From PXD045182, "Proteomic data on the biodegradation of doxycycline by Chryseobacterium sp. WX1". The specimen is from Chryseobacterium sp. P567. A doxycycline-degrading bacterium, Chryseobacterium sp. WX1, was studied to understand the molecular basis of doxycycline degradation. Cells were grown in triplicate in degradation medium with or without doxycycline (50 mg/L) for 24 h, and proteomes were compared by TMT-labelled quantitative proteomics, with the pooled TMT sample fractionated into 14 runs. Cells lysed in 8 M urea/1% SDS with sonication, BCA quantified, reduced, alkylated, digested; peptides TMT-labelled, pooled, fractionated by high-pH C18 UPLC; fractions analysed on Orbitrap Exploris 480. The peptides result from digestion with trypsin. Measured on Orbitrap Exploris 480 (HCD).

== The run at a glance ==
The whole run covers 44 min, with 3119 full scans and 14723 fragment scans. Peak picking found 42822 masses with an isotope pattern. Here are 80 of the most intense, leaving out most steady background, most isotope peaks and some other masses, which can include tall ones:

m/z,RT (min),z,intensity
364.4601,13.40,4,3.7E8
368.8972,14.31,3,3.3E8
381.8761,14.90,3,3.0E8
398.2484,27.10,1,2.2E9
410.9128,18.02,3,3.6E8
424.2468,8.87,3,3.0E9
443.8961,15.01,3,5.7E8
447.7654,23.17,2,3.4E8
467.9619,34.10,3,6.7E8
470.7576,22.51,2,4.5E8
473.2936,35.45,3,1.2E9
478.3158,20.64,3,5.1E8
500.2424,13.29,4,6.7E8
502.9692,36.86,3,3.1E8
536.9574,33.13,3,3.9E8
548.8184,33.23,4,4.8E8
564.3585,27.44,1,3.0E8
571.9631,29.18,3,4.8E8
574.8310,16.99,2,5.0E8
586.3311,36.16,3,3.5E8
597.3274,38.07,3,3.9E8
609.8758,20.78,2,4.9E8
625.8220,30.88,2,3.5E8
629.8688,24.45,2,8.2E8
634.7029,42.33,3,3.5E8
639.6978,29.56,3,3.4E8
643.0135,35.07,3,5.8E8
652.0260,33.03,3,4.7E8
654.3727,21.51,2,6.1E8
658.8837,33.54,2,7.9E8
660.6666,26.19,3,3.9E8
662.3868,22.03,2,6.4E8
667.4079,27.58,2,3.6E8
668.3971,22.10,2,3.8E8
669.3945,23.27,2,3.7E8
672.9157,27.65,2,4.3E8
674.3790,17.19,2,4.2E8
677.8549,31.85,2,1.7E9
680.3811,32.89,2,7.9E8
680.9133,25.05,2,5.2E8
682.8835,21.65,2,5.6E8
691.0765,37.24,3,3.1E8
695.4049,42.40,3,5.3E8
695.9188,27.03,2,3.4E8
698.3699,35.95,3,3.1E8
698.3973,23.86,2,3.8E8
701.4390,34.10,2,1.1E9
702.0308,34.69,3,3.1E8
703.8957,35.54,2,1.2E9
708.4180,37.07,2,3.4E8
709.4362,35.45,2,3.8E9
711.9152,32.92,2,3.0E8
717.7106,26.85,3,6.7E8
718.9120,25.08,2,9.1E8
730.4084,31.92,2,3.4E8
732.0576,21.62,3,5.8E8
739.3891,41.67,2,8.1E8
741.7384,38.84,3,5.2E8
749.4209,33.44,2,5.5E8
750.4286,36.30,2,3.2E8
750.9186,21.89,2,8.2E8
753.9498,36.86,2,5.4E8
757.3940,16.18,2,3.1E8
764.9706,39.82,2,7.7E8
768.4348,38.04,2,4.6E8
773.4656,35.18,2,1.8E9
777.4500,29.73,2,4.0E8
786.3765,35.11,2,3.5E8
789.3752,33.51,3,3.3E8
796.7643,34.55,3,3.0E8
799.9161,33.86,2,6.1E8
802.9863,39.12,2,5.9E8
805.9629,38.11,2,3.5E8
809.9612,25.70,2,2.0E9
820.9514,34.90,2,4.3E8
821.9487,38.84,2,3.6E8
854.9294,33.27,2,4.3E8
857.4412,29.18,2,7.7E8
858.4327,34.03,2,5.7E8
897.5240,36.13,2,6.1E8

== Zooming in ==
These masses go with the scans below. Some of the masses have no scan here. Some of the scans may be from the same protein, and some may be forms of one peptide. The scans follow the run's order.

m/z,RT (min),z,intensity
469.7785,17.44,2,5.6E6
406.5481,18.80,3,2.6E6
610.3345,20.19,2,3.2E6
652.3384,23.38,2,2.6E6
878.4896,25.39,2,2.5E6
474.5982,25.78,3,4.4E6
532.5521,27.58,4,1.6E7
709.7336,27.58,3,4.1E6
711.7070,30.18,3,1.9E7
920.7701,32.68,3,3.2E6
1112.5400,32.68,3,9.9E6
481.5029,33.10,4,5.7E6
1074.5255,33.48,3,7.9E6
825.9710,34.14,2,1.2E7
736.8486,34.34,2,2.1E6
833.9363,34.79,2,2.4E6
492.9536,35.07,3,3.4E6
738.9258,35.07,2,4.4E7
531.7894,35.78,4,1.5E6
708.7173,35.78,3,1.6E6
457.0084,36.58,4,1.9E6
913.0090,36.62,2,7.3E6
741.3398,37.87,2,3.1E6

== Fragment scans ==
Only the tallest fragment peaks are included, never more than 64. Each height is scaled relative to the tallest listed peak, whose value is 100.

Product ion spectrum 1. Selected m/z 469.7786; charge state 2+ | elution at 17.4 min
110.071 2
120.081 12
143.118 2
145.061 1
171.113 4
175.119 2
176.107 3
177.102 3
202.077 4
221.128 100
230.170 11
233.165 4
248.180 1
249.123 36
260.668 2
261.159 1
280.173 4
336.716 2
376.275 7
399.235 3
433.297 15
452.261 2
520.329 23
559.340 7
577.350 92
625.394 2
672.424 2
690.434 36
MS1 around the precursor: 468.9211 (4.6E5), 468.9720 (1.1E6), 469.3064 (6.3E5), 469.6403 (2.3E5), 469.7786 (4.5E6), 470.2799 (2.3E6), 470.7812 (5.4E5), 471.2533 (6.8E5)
Fragment matches: 376.275 = y1 +K[TMT6plex], 433.297 = y2 +G, 520.329 = y3 +S, 577.350 = y4 +G, 690.434 = y5 +I, 249.123 = b2 +TF, 559.340 = y4-H2O, 280.173 = y4-H2O^2, 672.424 = y5-H2O, 336.716 = y5-H2O^2, 221.128 = a2, 143.118 = int IG-CO, 145.061 = int GS, 171.113 = int IG, 233.165 = int FI-CO, 261.159 = int FI, 120.081 = imm F, 230.170 = cleaved tag
Best hit: TFIGSGK[TMT6plex] - confident

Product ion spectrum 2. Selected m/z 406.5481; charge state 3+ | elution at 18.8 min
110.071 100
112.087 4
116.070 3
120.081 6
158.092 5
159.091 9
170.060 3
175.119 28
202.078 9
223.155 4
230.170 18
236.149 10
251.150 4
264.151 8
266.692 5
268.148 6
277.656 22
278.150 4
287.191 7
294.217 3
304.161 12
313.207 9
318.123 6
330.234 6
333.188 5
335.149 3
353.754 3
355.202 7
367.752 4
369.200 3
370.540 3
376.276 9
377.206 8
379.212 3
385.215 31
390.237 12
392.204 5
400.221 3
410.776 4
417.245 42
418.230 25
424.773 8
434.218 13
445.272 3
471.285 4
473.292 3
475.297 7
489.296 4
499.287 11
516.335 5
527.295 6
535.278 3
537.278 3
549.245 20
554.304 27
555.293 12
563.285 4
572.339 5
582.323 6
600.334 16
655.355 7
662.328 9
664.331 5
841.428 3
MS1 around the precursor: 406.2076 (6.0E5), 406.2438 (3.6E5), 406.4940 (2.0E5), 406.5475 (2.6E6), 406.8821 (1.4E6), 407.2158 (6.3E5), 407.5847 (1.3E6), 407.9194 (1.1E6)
Fragment matches: 175.119 = y1 +R, 304.161 = y2 +E, 417.245 = y3 +L, 554.304 = y4 +H, 277.656 = y4^2, 655.355 = y5 +T, 841.428 = y6 +W, 377.206 = b1 +[TMT6plex]-M[Oxidation], 563.285 = b2 +W, 664.331 = b3 +T, 158.092 = y1-NH3, 400.221 = y3-NH3, 537.278 = y4-NH3, 499.287 = b2-CH4SO, 600.334 = b3-CH4SO, 385.215 = parent-CH4SO^3, 223.155 = int HL-CO, 251.150 = int HL, 110.071 = imm H, 112.087 = imm R-NH3, 159.091 = imm W, 230.170 = cleaved tag
Best hit: [TMT6plex]-M[Oxidation]WTHLER - confident

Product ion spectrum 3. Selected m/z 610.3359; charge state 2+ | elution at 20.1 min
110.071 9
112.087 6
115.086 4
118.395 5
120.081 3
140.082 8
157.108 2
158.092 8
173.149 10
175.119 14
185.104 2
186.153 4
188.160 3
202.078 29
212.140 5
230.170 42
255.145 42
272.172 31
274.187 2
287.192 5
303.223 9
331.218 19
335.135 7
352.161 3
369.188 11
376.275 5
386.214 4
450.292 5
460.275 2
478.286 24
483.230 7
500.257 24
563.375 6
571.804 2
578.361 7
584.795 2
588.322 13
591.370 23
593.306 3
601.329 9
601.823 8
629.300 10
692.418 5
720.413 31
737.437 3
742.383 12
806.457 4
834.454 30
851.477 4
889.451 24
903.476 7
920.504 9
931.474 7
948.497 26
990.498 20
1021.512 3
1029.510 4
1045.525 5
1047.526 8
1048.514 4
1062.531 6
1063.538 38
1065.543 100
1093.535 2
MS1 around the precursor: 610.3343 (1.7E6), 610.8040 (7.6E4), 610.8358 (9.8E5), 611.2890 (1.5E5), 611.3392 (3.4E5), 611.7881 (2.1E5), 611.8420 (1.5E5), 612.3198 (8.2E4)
Fragment matches: 175.119 = y1 +R, 272.172 = y2 +P, 386.214 = y3 +N, 500.257 = y4 +N, 629.300 = y5 +E, 742.383 = y6 +I, 889.451 = y7 +F, 331.218 = b1 +[TMT6plex]-T, 478.286 = b2 +F, 591.370 = b3 +I, 720.413 = b4 +E, 834.454 = b5 +N, 948.497 = b6 +N, 157.108 = y1-H2O, 158.092 = y1-NH3, 255.145 = y2-NH3, 369.188 = y3-NH3, 483.230 = y4-NH3, 460.275 = b2-H2O, 931.474 = b6-NH3, 303.223 = a1, 450.292 = a2, 563.375 = a3, 692.418 = a4, 806.457 = a5, 920.504 = a6, 601.329 = parent-H2O^2, 601.823 = parent-NH3^2, 112.087 = imm R-NH3, 120.081 = imm F, 230.170 = cleaved tag
Best hit: [TMT6plex]-TFIENNPR - confident

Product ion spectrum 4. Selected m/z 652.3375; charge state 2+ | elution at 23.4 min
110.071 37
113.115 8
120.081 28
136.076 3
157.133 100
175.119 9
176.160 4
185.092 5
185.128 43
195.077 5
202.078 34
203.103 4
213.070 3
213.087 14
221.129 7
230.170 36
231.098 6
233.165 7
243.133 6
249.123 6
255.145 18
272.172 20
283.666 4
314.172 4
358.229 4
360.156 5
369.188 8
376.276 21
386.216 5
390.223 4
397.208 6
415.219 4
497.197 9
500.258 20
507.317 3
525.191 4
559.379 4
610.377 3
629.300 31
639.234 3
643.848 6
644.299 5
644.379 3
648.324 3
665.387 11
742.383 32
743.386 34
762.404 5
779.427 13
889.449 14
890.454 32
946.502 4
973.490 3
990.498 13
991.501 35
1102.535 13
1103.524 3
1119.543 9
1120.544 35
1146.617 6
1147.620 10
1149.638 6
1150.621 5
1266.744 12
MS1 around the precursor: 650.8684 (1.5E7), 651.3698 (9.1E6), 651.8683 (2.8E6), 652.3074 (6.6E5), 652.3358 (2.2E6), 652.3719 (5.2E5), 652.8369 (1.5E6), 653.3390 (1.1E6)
Against scan 3, this peptide measures about 84.00 Da heavier. The peaks in common include that scan's y1, y2, y3, y4, y5, y6 and y7. Shifted by that mass: scan 3's b1 to 415.219 (b4 here).
Fragment matches: 175.119 = y1 +R, 272.172 = y2 +P, 386.216 = y3 +N, 500.258 = y4 +N, 629.300 = y5 +E, 742.383 = y6 +I, 889.449 = y7 +F, 990.498 = y8 +T, 1119.543 = y9 +E, 185.128 = b2 +AI, 314.172 = b3 +E, 415.219 = b4 +T, 255.145 = y2-NH3, 369.188 = y3-NH3, 397.208 = b4-H2O, 157.133 = a2, 203.103 = int ET-CO, 213.087 = int ET-H2O, 221.129 = int TF-CO, 231.098 = int ET, 243.133 = int IE, 249.123 = int TF, 120.081 = imm F
Best hit: AIETFIENNPR - confident

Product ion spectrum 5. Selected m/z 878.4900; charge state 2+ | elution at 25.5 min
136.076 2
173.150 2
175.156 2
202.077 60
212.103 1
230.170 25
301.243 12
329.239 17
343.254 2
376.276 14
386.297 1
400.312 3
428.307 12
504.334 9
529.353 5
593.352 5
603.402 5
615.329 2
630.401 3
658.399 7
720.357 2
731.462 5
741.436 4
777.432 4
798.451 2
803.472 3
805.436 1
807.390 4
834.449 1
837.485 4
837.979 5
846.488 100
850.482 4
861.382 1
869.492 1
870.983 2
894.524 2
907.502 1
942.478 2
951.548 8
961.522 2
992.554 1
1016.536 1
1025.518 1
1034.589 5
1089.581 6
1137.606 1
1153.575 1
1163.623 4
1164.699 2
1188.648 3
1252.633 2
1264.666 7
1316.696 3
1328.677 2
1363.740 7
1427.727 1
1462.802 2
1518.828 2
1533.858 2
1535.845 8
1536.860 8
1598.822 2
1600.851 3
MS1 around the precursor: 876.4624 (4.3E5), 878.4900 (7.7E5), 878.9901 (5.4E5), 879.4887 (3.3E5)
Fragment matches: 376.276 = y1 +K[TMT6plex], 504.334 = y2 +Q, 603.402 = y3 +V, 731.462 = y4 +Q, 894.524 = y5 +Y, 951.548 = y6 +G, 1328.677 = y9 +TEM[Oxidation], 329.239 = b1 +[TMT6plex]-V, 428.307 = b2 +V, 529.353 = b3 +T, 658.399 = b4 +E, 805.436 = b5 +M[Oxidation], 1025.518 = b7 +GY, 1153.575 = b8 +Q, 1252.633 = b9 +V, 1034.589 = y7-CH4SO, 1163.623 = y8-CH4SO, 1264.666 = y9-CH4SO, 1363.740 = y10-CH4SO, 741.436 = b5-CH4SO, 798.451 = b6-CH4SO, 961.522 = b7-CH4SO, 1089.581 = b8-CH4SO, 1188.648 = b9-CH4SO, 1316.696 = b10-CH4SO, 301.243 = a1, 400.312 = a2, 630.401 = a4, 777.432 = a5, 846.488 = parent-CH4SO^2, 869.492 = parent-H2O^2, 136.076 = imm Y, 230.170 = cleaved tag
Best hit: [TMT6plex]-VVTEM[Oxidation]GYQVQK[TMT6plex] - confident

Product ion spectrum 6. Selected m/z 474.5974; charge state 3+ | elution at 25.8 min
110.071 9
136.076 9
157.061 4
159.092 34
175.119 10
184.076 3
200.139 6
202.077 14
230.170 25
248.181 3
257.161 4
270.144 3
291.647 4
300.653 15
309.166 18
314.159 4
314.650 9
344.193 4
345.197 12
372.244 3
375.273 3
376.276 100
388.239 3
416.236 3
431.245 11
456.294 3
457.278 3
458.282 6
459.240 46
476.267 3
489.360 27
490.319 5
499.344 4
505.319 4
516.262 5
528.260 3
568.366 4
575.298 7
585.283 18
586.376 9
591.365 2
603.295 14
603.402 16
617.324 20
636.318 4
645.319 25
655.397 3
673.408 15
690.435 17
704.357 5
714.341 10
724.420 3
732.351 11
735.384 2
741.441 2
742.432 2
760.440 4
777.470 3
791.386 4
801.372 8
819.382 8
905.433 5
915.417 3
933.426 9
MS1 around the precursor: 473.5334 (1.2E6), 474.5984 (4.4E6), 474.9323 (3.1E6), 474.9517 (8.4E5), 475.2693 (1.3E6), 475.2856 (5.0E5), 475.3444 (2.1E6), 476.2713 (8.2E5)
Fragment matches: 376.276 = y1 +K[TMT6plex], 489.360 = y2 +I, 603.402 = y3 +N, 690.435 = y4 +S, 777.470 = y5 +S, 345.197 = b1 +[TMT6plex]-D, 459.240 = b2 +N, 645.319 = b3 +W, 732.351 = b4 +S, 819.382 = b5 +S, 933.426 = b6 +N, 586.376 = y3-NH3, 673.408 = y4-NH3, 760.440 = y5-NH3, 714.341 = b4-H2O, 801.372 = b5-H2O, 915.417 = b6-H2O, 431.245 = a2, 617.324 = a3, 704.357 = a4, 791.386 = a5, 905.433 = a6, 159.092 = imm W, 230.170 = cleaved tag
Best hit: [TMT6plex]-DNWSSNIK[TMT6plex] - confident

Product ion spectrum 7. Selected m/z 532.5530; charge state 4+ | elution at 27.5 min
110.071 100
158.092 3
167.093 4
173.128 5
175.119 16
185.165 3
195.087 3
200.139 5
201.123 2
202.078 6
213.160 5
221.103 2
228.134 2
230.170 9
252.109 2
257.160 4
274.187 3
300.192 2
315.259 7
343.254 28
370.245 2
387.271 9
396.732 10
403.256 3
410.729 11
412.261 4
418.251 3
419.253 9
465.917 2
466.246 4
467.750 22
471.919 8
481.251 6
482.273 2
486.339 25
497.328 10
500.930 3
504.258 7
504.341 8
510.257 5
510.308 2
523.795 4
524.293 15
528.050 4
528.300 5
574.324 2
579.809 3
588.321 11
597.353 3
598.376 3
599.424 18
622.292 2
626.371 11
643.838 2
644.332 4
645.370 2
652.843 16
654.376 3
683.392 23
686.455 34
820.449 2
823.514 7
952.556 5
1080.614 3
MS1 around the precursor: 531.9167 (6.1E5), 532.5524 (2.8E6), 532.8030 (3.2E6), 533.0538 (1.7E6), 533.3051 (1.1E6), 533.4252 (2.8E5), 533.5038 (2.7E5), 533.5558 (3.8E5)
Fragment matches: 175.119 = y1 +R, 274.187 = y2 +V, 387.271 = y3 +L, 486.339 = y4 +V, 599.424 = y5 +I, 686.455 = y6 +S, 823.514 = y7 +H, 412.261 = y7^2, 952.556 = y8 +E, 1080.614 = y9 +Q, 597.353 = y10^2 +L, 654.376 = y11^2 +N, 482.273 = y12^3 +H, 343.254 = b1 +[TMT6plex]-I, 497.328 = b3 +PG, 626.371 = b4 +E, 683.392 = b5 +G, 820.449 = b6 +H, 410.729 = b6^2, 467.750 = b7^2 +N, 524.293 = b8^2 +L, 588.321 = b9^2 +Q, 652.843 = b10^2 +E, 481.251 = b11^3 +H, 510.257 = b12^3 +S, 158.092 = y1-NH3, 257.160 = y2-NH3, 370.245 = y3-NH3, 403.256 = y7-H2O^2, 645.370 = y11-H2O^2, 579.809 = b9-NH3^2, 643.838 = b10-H2O^2, 644.332 = b10-NH3^2, 315.259 = a1, 598.376 = a4, 528.050 = parent-H2O^4, 528.300 = parent-NH3^4, 167.093 = int GH-CO, 173.128 = int SI-CO, 185.165 = int IV-CO, 195.087 = int GH, 200.139 = int NL-CO, 201.123 = int SI, 213.160 = int IV, 228.134 = int NL, 252.109 = int HN, 300.192 = int SIV, 110.071 = imm H, 230.170 = cleaved tag
Best hit: [TMT6plex]-IPGEGHNLQEHSIVLVR - confident

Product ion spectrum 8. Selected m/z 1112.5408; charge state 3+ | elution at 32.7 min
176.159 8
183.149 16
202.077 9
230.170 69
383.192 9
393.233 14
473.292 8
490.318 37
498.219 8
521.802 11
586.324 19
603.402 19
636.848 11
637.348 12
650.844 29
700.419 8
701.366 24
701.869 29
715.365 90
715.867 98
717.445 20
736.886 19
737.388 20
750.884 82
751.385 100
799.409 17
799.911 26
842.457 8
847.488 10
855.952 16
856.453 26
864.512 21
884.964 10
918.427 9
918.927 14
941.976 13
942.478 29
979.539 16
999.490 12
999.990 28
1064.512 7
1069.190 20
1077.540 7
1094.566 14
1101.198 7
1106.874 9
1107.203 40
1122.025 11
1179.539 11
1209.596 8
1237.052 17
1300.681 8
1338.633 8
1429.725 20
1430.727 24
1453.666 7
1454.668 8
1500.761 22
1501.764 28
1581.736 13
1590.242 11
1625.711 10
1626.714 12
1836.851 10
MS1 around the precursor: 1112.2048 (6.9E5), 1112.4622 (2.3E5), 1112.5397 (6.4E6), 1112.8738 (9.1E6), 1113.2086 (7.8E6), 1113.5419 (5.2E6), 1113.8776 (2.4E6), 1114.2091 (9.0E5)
Fragment matches: 490.318 = y2 +K[TMT6plex]N, 603.402 = y3 +L, 717.445 = y4 +N, 864.512 = y5 +F, 979.539 = y6 +D, 1094.566 = y7 +D, 1209.596 = y8 +D, 1338.633 = y9 +E, 1453.666 = y10 +D, 1625.711 = y12 +GD, 918.427 = y14^2 +PL, 393.233 = b1 +[TMT6plex]-Y, 521.802 = b4^2 +YK[TMT6plex]E, 586.324 = b5^2 +E, 1300.681 = b6 +E, 650.844 = b6^2, 1429.725 = b7 +E, 715.365 = b7^2, 1500.761 = b8 +A, 750.884 = b8^2, 799.409 = b9^2 +P, 855.952 = b10^2 +L, 941.976 = b12^2 +GD, 999.490 = b13^2 +D, 473.292 = y2-NH3, 700.419 = y4-NH3, 847.488 = y5-NH3, 1077.540 = y7-NH3, 383.192 = int PLGD, 498.219 = int PLGDD, 230.170 = cleaved tag, 715.867 = b7^2 iso1, 751.385 = b8^2 iso1, 799.911 = b9^2 iso1, 856.453 = b10^2 iso1, 918.927 = y14^2 iso1, 942.478 = b12^2 iso1, 1430.727 = b7 iso1, 1454.668 = y10 iso1, 1501.764 = b8 iso1, 1626.714 = y12 iso1
Best hit: [TMT6plex]-YYK[TMT6plex]EEEEAPLGDDEDDDFNLK[TMT6plex]N - confident

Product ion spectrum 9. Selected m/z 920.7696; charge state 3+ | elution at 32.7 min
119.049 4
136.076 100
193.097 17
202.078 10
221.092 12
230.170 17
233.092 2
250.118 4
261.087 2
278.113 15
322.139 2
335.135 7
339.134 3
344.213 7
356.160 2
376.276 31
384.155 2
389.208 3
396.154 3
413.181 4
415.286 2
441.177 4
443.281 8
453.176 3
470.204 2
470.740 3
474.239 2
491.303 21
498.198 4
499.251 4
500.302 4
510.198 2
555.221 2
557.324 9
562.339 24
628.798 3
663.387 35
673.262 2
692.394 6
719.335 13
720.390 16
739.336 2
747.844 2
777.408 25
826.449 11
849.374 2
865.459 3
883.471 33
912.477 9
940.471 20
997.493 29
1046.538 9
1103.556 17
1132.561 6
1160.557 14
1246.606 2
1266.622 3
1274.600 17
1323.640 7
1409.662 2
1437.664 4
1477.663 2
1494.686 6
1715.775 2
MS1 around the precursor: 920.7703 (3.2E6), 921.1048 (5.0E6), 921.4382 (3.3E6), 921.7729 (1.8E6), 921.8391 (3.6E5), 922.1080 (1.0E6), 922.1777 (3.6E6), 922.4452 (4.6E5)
Fragment matches: 376.276 = y1 +K[TMT6plex], 491.303 = y2 +D, 562.339 = y3 +A, 663.387 = y4 +T, 826.449 = y5 +Y, 883.471 = y6 +G, 1046.538 = y7 +Y, 1103.556 = y8 +G, 1266.622 = y9 +Y, 1323.640 = y10 +G, 344.213 = b1 +[TMT6plex]-N, 443.281 = b2 +V, 500.302 = b3 +G, 557.324 = b4 +G, 720.390 = b5 +Y, 777.408 = b6 +G, 940.471 = b7 +Y, 997.493 = b8 +G, 1160.557 = b9 +Y, 1274.600 = b10 +N, 1437.664 = b11 +Y, 1494.686 = b12 +G, 865.459 = y6-H2O, 1477.663 = b12-NH3, 415.286 = a2, 692.394 = a5, 912.477 = a7, 1132.561 = a9, 1246.606 = a10, 1409.662 = a11, 193.097 = int GY-CO, 221.092 = int GY, 250.118 = int YN-CO, 278.113 = int YN, 322.139 = int GYT, 335.135 = int GYN, 384.155 = int YGY, 441.177 = int YNY, 498.198 = int YGYN, 136.076 = imm Y, 230.170 = cleaved tag
Best hit: [TMT6plex]-NVGGYGYGYNYGYGYGYTADK[TMT6plex] - confident

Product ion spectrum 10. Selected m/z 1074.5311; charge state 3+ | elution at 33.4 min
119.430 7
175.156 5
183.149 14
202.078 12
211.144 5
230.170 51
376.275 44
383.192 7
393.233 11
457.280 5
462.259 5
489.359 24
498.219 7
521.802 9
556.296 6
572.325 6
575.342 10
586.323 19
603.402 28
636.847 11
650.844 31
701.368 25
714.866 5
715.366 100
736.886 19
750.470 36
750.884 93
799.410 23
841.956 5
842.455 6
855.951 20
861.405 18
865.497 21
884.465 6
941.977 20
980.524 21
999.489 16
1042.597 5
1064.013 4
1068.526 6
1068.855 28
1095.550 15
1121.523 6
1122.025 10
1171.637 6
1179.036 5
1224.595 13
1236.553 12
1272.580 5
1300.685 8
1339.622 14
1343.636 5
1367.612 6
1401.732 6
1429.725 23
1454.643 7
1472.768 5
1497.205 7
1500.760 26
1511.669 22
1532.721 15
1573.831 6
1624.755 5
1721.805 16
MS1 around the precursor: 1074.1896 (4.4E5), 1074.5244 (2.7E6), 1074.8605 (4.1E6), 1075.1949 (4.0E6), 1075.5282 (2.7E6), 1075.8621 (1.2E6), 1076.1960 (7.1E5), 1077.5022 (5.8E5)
Against scan 8, this peptide measures about 114.03 Da lighter. Recurring here: that scan's b7, b7^2, b8, b8^2, b9^2, b10^2, b12^2 and b13^2. Moved by the same mass: scan 8's y4 to 603.402 (y3 here), y5 to 750.470 (y4 here), y6 to 865.497 (y5 here), y7 to 980.524 (y6 here), y8 to 1095.550 (y7 here).
Fragment matches: 376.275 = y1 +K[TMT6plex], 489.359 = y2 +L, 603.402 = y3 +N, 750.470 = y4 +F, 865.497 = y5 +D, 980.524 = y6 +D, 1095.550 = y7 +D, 1224.595 = y8 +E, 1339.622 = y9 +D, 1454.643 = y10 +D, 1511.669 = y11 +G, 1624.755 = y12 +L, 1721.805 = y13 +P, 861.405 = y13^2, 393.233 = b1 +[TMT6plex]-Y, 556.296 = b2 +Y, 457.280 = b3^2 +K[TMT6plex], 1042.597 = b4 +E, 521.802 = b4^2, 1171.637 = b5 +E, 586.323 = b5^2, 1300.685 = b6 +E, 650.844 = b6^2, 1429.725 = b7 +E, 715.366 = b7^2, 1500.760 = b8 +A, 750.884 = b8^2, 799.410 = b9^2 +P, 855.951 = b10^2 +L, 884.465 = b11^2 +G, 941.977 = b12^2 +D, 999.489 = b13^2 +D, 1064.013 = b14^2 +E, 1121.523 = b15^2 +D, 1179.036 = b16^2 +D, 1236.553 = b17^2 +D, 1401.732 = a7, 1472.768 = a8, 1068.526 = parent-H2O^3, 1068.855 = parent-NH3^3, 183.149 = int PL-CO, 211.144 = int PL, 383.192 = int PLGD, 498.219 = int PLGDD, 230.170 = cleaved tag, 1122.025 = b15^2 iso1
Best hit: [TMT6plex]-YYK[TMT6plex]EEEEAPLGDDEDDDFNLK[TMT6plex] - fairly confident

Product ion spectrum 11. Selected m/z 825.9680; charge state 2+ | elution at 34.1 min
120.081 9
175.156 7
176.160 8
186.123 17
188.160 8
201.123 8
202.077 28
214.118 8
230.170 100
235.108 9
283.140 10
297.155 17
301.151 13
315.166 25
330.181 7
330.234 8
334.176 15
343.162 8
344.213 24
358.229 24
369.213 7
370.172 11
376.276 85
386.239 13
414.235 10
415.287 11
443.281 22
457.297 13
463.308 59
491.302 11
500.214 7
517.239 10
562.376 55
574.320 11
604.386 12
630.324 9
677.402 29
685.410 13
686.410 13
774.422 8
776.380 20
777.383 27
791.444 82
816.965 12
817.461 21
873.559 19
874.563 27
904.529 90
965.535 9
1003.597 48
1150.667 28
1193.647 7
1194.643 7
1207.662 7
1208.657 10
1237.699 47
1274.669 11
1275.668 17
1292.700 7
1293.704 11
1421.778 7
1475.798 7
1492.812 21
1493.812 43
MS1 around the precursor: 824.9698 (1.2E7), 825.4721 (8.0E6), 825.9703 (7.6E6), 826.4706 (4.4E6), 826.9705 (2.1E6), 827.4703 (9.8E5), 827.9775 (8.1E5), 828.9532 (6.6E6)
Fragment matches: 376.276 = y1 +K[TMT6plex], 463.308 = y2 +S, 562.376 = y3 +V, 677.402 = y4 +D, 791.444 = y5 +N, 904.529 = y6 +I, 1003.597 = y7 +V, 1150.667 = y8 +F, 1237.699 = y9 +S, 201.123 = b2 +IS, 315.166 = b3 +N, 414.235 = b4 +V, 1275.668 = b12, 774.422 = y5-NH3, 297.155 = b3-H2O, 630.324 = b6-H2O, 386.239 = a4, 816.965 = parent-H2O^2, 817.461 = parent-NH3^2, 186.123 = int NV-CO, 214.118 = int NV, 235.108 = int SF, 283.140 = int SNV-H2O, 301.151 = int SNV, 334.176 = int VSF, 343.162 = int IND, 120.081 = imm F, 230.170 = cleaved tag
Best hit: ISNVSFVINDVSK[TMT6plex] - confident

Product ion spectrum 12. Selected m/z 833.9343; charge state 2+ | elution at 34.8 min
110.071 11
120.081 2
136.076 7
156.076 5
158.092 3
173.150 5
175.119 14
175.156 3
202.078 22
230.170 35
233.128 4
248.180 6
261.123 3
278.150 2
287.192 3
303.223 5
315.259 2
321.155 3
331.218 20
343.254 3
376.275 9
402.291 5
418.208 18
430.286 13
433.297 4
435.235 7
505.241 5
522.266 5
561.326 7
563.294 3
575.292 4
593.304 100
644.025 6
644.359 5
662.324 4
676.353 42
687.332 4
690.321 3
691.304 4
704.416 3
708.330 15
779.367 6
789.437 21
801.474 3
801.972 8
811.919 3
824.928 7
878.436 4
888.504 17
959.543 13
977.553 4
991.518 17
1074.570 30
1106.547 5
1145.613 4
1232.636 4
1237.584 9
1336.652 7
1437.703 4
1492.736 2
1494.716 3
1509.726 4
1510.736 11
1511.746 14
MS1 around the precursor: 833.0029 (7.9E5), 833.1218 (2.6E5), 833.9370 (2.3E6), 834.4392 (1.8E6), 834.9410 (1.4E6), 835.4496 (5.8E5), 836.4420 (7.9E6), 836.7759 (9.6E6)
Fragment matches: 175.119 = y1 +R, 435.235 = y3 +PY, 522.266 = y4 +S, 593.304 = y5 +A, 708.330 = y6 +N[Deamidated], 779.367 = y7 +A, 878.436 = y8 +V, 991.518 = y9 +L, 1106.547 = y10 +D, 1237.584 = y11 +M, 1336.652 = y12 +V, 331.218 = b1 +[TMT6plex]-T, 430.286 = b2 +V, 561.326 = b3 +M, 676.353 = b4 +D, 789.437 = b5 +L, 888.504 = b6 +V, 959.543 = b7 +A, 1074.570 = b8 +N[Deamidated], 1145.613 = b9 +A, 1232.636 = b10 +S, 158.092 = y1-NH3, 321.155 = y2-NH3, 418.208 = y3-NH3, 505.241 = y4-NH3, 575.292 = y5-H2O, 690.321 = y6-H2O, 691.304 = y6-NH3, 303.223 = a1, 402.291 = a2, 824.928 = parent-H2O^2, 233.128 = int PY-CO, 261.123 = int PY, 136.076 = imm Y, 230.170 = cleaved tag
Best hit: [TMT6plex]-TVMDLVAN[Deamidated]ASPYR - confident

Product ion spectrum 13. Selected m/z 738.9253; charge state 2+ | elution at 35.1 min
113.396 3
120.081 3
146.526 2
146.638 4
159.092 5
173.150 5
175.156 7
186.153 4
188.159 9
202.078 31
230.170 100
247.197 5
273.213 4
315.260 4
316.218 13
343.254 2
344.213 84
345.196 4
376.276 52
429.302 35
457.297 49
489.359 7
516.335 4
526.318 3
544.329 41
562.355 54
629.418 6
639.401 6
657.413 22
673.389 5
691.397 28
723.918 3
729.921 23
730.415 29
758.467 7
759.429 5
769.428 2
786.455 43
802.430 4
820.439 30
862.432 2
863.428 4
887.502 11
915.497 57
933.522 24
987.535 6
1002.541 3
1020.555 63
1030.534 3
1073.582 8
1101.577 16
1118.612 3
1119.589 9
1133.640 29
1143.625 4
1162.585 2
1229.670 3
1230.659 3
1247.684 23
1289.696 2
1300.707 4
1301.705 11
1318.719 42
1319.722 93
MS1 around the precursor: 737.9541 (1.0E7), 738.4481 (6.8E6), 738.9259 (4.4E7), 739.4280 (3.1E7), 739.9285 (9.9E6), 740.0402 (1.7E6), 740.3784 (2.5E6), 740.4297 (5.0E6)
Fragment matches: 376.276 = y1 +K[TMT6plex], 562.355 = y2 +W, 691.397 = y3 +E, 820.439 = y4 +E, 933.522 = y5 +L, 1020.555 = y6 +S, 1133.640 = y7 +I, 344.213 = b1 +[TMT6plex]-N, 457.297 = b2 +I, 544.329 = b3 +S, 657.413 = b4 +L, 786.455 = b5 +E, 915.497 = b6 +E, 1101.577 = b7 +W, 673.389 = y3-H2O, 802.430 = y4-H2O, 1002.541 = y6-H2O, 526.318 = b3-H2O, 639.401 = b4-H2O, 769.428 = b5-NH3, 316.218 = a1, 429.302 = a2, 516.335 = a3, 629.418 = a4, 887.502 = a6, 1073.582 = a7, 729.921 = parent-H2O^2, 730.415 = parent-NH3^2, 159.092 = imm W, 230.170 = cleaved tag
Best hit: [TMT6plex]-NISLEEWK[TMT6plex] - confident

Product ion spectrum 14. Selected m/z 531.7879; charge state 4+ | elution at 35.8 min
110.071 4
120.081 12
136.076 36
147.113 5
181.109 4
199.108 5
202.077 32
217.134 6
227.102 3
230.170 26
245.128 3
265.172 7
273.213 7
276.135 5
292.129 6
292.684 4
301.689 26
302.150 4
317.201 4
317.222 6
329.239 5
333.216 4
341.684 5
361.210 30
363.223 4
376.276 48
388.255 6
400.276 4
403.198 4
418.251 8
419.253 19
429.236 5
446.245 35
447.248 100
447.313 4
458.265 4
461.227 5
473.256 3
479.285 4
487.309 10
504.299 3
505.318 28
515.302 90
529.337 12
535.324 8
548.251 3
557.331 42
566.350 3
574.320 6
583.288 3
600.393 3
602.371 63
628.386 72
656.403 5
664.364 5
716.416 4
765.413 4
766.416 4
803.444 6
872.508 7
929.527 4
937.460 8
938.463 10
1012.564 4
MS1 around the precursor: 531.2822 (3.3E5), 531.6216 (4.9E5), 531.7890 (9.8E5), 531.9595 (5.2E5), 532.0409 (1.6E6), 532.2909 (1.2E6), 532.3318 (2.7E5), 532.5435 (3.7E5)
Fragment matches: 376.276 = y1 +K[TMT6plex], 505.318 = y2 +E, 602.371 = y3 +P, 301.689 = y3^2, 716.416 = y4 +N, 803.444 = y5 +S, 329.239 = b1 +[TMT6plex]-V, 400.276 = b2 +A, 515.302 = b3 +D, 628.386 = b4 +L, 872.508 = b6 +PF, 929.527 = b7 +G, 292.684 = y3-H2O^2, 1012.564 = b8-H2O, 487.309 = a3, 600.393 = a4, 199.108 = int PE-CO, 217.134 = int PF-CO, 227.102 = int PE, 245.128 = int PF, 292.129 = int YQ, 302.150 = int PFG, 403.198 = int PFGT, 120.081 = imm F, 136.076 = imm Y, 230.170 = cleaved tag
Best hit: [TMT6plex]-VADLPFGTYQSNPEK[TMT6plex] - confident

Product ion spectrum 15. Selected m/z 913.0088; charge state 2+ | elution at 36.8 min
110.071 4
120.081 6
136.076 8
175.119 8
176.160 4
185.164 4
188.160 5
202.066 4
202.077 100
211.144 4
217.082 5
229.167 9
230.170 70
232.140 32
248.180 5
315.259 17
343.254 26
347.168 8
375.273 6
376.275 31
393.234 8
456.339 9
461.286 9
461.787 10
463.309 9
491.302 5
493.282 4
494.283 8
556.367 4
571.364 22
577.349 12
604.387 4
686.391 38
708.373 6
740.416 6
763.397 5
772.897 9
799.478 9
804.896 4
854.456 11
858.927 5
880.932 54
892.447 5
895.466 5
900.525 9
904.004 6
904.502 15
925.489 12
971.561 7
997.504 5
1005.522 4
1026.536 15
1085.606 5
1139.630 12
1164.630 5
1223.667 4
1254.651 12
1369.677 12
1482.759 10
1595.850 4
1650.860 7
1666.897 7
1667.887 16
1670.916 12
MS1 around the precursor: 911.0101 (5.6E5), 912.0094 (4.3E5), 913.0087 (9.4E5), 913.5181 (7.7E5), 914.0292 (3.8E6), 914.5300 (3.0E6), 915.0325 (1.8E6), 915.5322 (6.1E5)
Fragment matches: 376.275 = y1 +K[TMT6plex], 463.309 = y2 +S, 577.349 = y3 +N, 740.416 = y4 +Y, 854.456 = y5 +N, 925.489 = y6 +A, 1026.536 = y7 +T, 1139.630 = y8 +I, 1254.651 = y9 +D, 1369.677 = y10 +D, 1482.759 = y11 +L, 343.254 = b1 +[TMT6plex]-I, 456.339 = b2 +L, 571.364 = b3 +D, 686.391 = b4 +D, 799.478 = b5 +I, 900.525 = b6 +T, 971.561 = b7 +A, 1085.606 = b8 +N, 315.259 = a1, 904.004 = parent-H2O^2, 904.502 = parent-NH3^2, 136.076 = imm Y, 230.170 = cleaved tag
Best hit: [TMT6plex]-ILDDITANYNSK[TMT6plex] - confident

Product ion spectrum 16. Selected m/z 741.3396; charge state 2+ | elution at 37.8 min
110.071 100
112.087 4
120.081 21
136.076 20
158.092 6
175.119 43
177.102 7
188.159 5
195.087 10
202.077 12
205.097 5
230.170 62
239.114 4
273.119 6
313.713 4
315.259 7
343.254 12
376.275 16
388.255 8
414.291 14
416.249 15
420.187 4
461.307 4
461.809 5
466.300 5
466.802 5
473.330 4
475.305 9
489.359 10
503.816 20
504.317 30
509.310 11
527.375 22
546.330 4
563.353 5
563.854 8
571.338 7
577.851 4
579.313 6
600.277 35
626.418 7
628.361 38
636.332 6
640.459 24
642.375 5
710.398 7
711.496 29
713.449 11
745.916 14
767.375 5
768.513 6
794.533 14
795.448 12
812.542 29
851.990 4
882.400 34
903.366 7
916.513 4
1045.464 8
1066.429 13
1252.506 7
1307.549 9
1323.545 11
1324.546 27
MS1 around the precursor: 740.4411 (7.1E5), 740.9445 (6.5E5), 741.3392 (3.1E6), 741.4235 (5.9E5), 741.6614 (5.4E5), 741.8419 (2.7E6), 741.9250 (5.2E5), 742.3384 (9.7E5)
Fragment matches: 175.119 = y1 +R, 600.277 = y4 +YFD, 903.366 = y7 +GMD, 1066.429 = y8 +Y, 416.249 = b1 +[TMT6plex]-W, 579.313 = b2 +Y, 636.332 = b3 +G, 767.375 = b4 +M, 882.400 = b5 +D, 1045.464 = b6 +Y, 1307.549 = b8 +FD, 158.092 = y1-NH3, 273.119 = y2-NH3, 420.187 = y3-NH3, 388.255 = a1, 112.087 = imm R-NH3, 120.081 = imm F, 136.076 = imm Y, 230.170 = cleaved tag
Best hit: [TMT6plex]-WYGMDYFDR - confident

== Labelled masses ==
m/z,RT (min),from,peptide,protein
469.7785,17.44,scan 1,TFIGSGK[TMT6plex],hflX
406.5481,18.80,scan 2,[TMT6plex]-M[Oxidation]WTHLER,hflX
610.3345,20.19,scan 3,[TMT6plex]-TFIENNPR,Uncharacterized protein (A0A411DP67)
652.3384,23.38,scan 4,AIETFIENNPR,Uncharacterized protein (A0A411DP67)
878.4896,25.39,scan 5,[TMT6plex]-VVTEM[Oxidation]GYQVQK[TMT6plex],Pseudouridine synthase (A0A411DU56)
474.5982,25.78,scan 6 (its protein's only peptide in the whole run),[TMT6plex]-DNWSSNIK[TMT6plex],Uncharacterized protein (A0A411DTZ7) (rests on one peptide)
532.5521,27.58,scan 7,[TMT6plex]-IPGEGHNLQEHSIVLVR,rpsL
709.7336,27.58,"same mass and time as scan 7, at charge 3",[TMT6plex]-IPGEGHNLQEHSIVLVR,rpsL
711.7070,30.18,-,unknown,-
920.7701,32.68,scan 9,[TMT6plex]-NVGGYGYGYNYGYGYGYTADK[TMT6plex],non-specific protein-tyrosine kinase (A0A411DQV5)
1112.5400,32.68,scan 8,[TMT6plex]-YYK[TMT6plex]EEEEAPLGDDEDDDFNLK[TMT6plex]N,CcoQ/FixQ family Cbb3-type cytochrome c oxidase assembly chaperone (A0A1Z3W5M2)
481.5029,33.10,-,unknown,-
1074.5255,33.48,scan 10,[TMT6plex]-YYK[TMT6plex]EEEEAPLGDDEDDDFNLK[TMT6plex],CcoQ/FixQ family Cbb3-type cytochrome c oxidase assembly chaperone (A0A1Z3W5M2)
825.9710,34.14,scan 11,ISNVSFVINDVSK[TMT6plex],non-specific protein-tyrosine kinase (A0A411DQV5)
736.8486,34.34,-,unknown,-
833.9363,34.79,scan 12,[TMT6plex]-TVMDLVAN[Deamidated]ASPYR,Pseudouridine synthase (A0A411DU56)
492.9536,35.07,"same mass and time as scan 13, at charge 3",[TMT6plex]-NISLEEWK[TMT6plex],hflX
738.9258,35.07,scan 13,[TMT6plex]-NISLEEWK[TMT6plex],hflX
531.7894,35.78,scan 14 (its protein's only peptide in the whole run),[TMT6plex]-VADLPFGTYQSNPEK[TMT6plex],panB (rests on one peptide)
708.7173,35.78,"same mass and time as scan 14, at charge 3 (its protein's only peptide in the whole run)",[TMT6plex]-VADLPFGTYQSNPEK[TMT6plex],panB (rests on one peptide)
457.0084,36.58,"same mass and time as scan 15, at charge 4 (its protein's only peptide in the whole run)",[TMT6plex]-ILDDITANYNSK[TMT6plex],Outer membrane lipoprotein carrier protein LolA (A0A411DTT1) (rests on one peptide)
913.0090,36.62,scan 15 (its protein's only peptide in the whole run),[TMT6plex]-ILDDITANYNSK[TMT6plex],Outer membrane lipoprotein carrier protein LolA (A0A411DTT1) (rests on one peptide)
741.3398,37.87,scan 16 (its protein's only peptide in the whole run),[TMT6plex]-WYGMDYFDR,SAM-dependent methyltransferase (A0A4U8VSC6) (rests on one peptide)

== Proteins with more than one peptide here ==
- Scans 1, 2 and 13: 3 peptides of GTPase HflX (hflX, A0A411DRP4, Chryseobacterium indologenes). These scans cover residues 60-66, 143-149 and 340-347 of its 407 residues.
- Scans 3 and 4: 2 peptides of Uncharacterized protein (EU348_13620, A0A411DP67, Chryseobacterium indologenes). These scans cover residues 637-647 of its 719 residues.
- Scans 5 and 12: 2 peptides of Pseudouridine synthase (EU348_10845, A0A411DU56, Chryseobacterium indologenes). These scans cover residues 104-114 and 153-165 of its 304 residues.
- Scans 8 and 10: 2 peptides of CcoQ/FixQ family Cbb3-type cytochrome c oxidase assembly chaperone (EG352_13695, A0A1Z3W5M2, Chryseobacterium indologenes). These scans cover residues 45-66 of its 66 residues.
- Scans 9 and 11: 2 peptides of non-specific protein-tyrosine kinase (EU348_16755, A0A411DQV5, Chryseobacterium indologenes). These scans cover residues 737-770 of its 781 residues.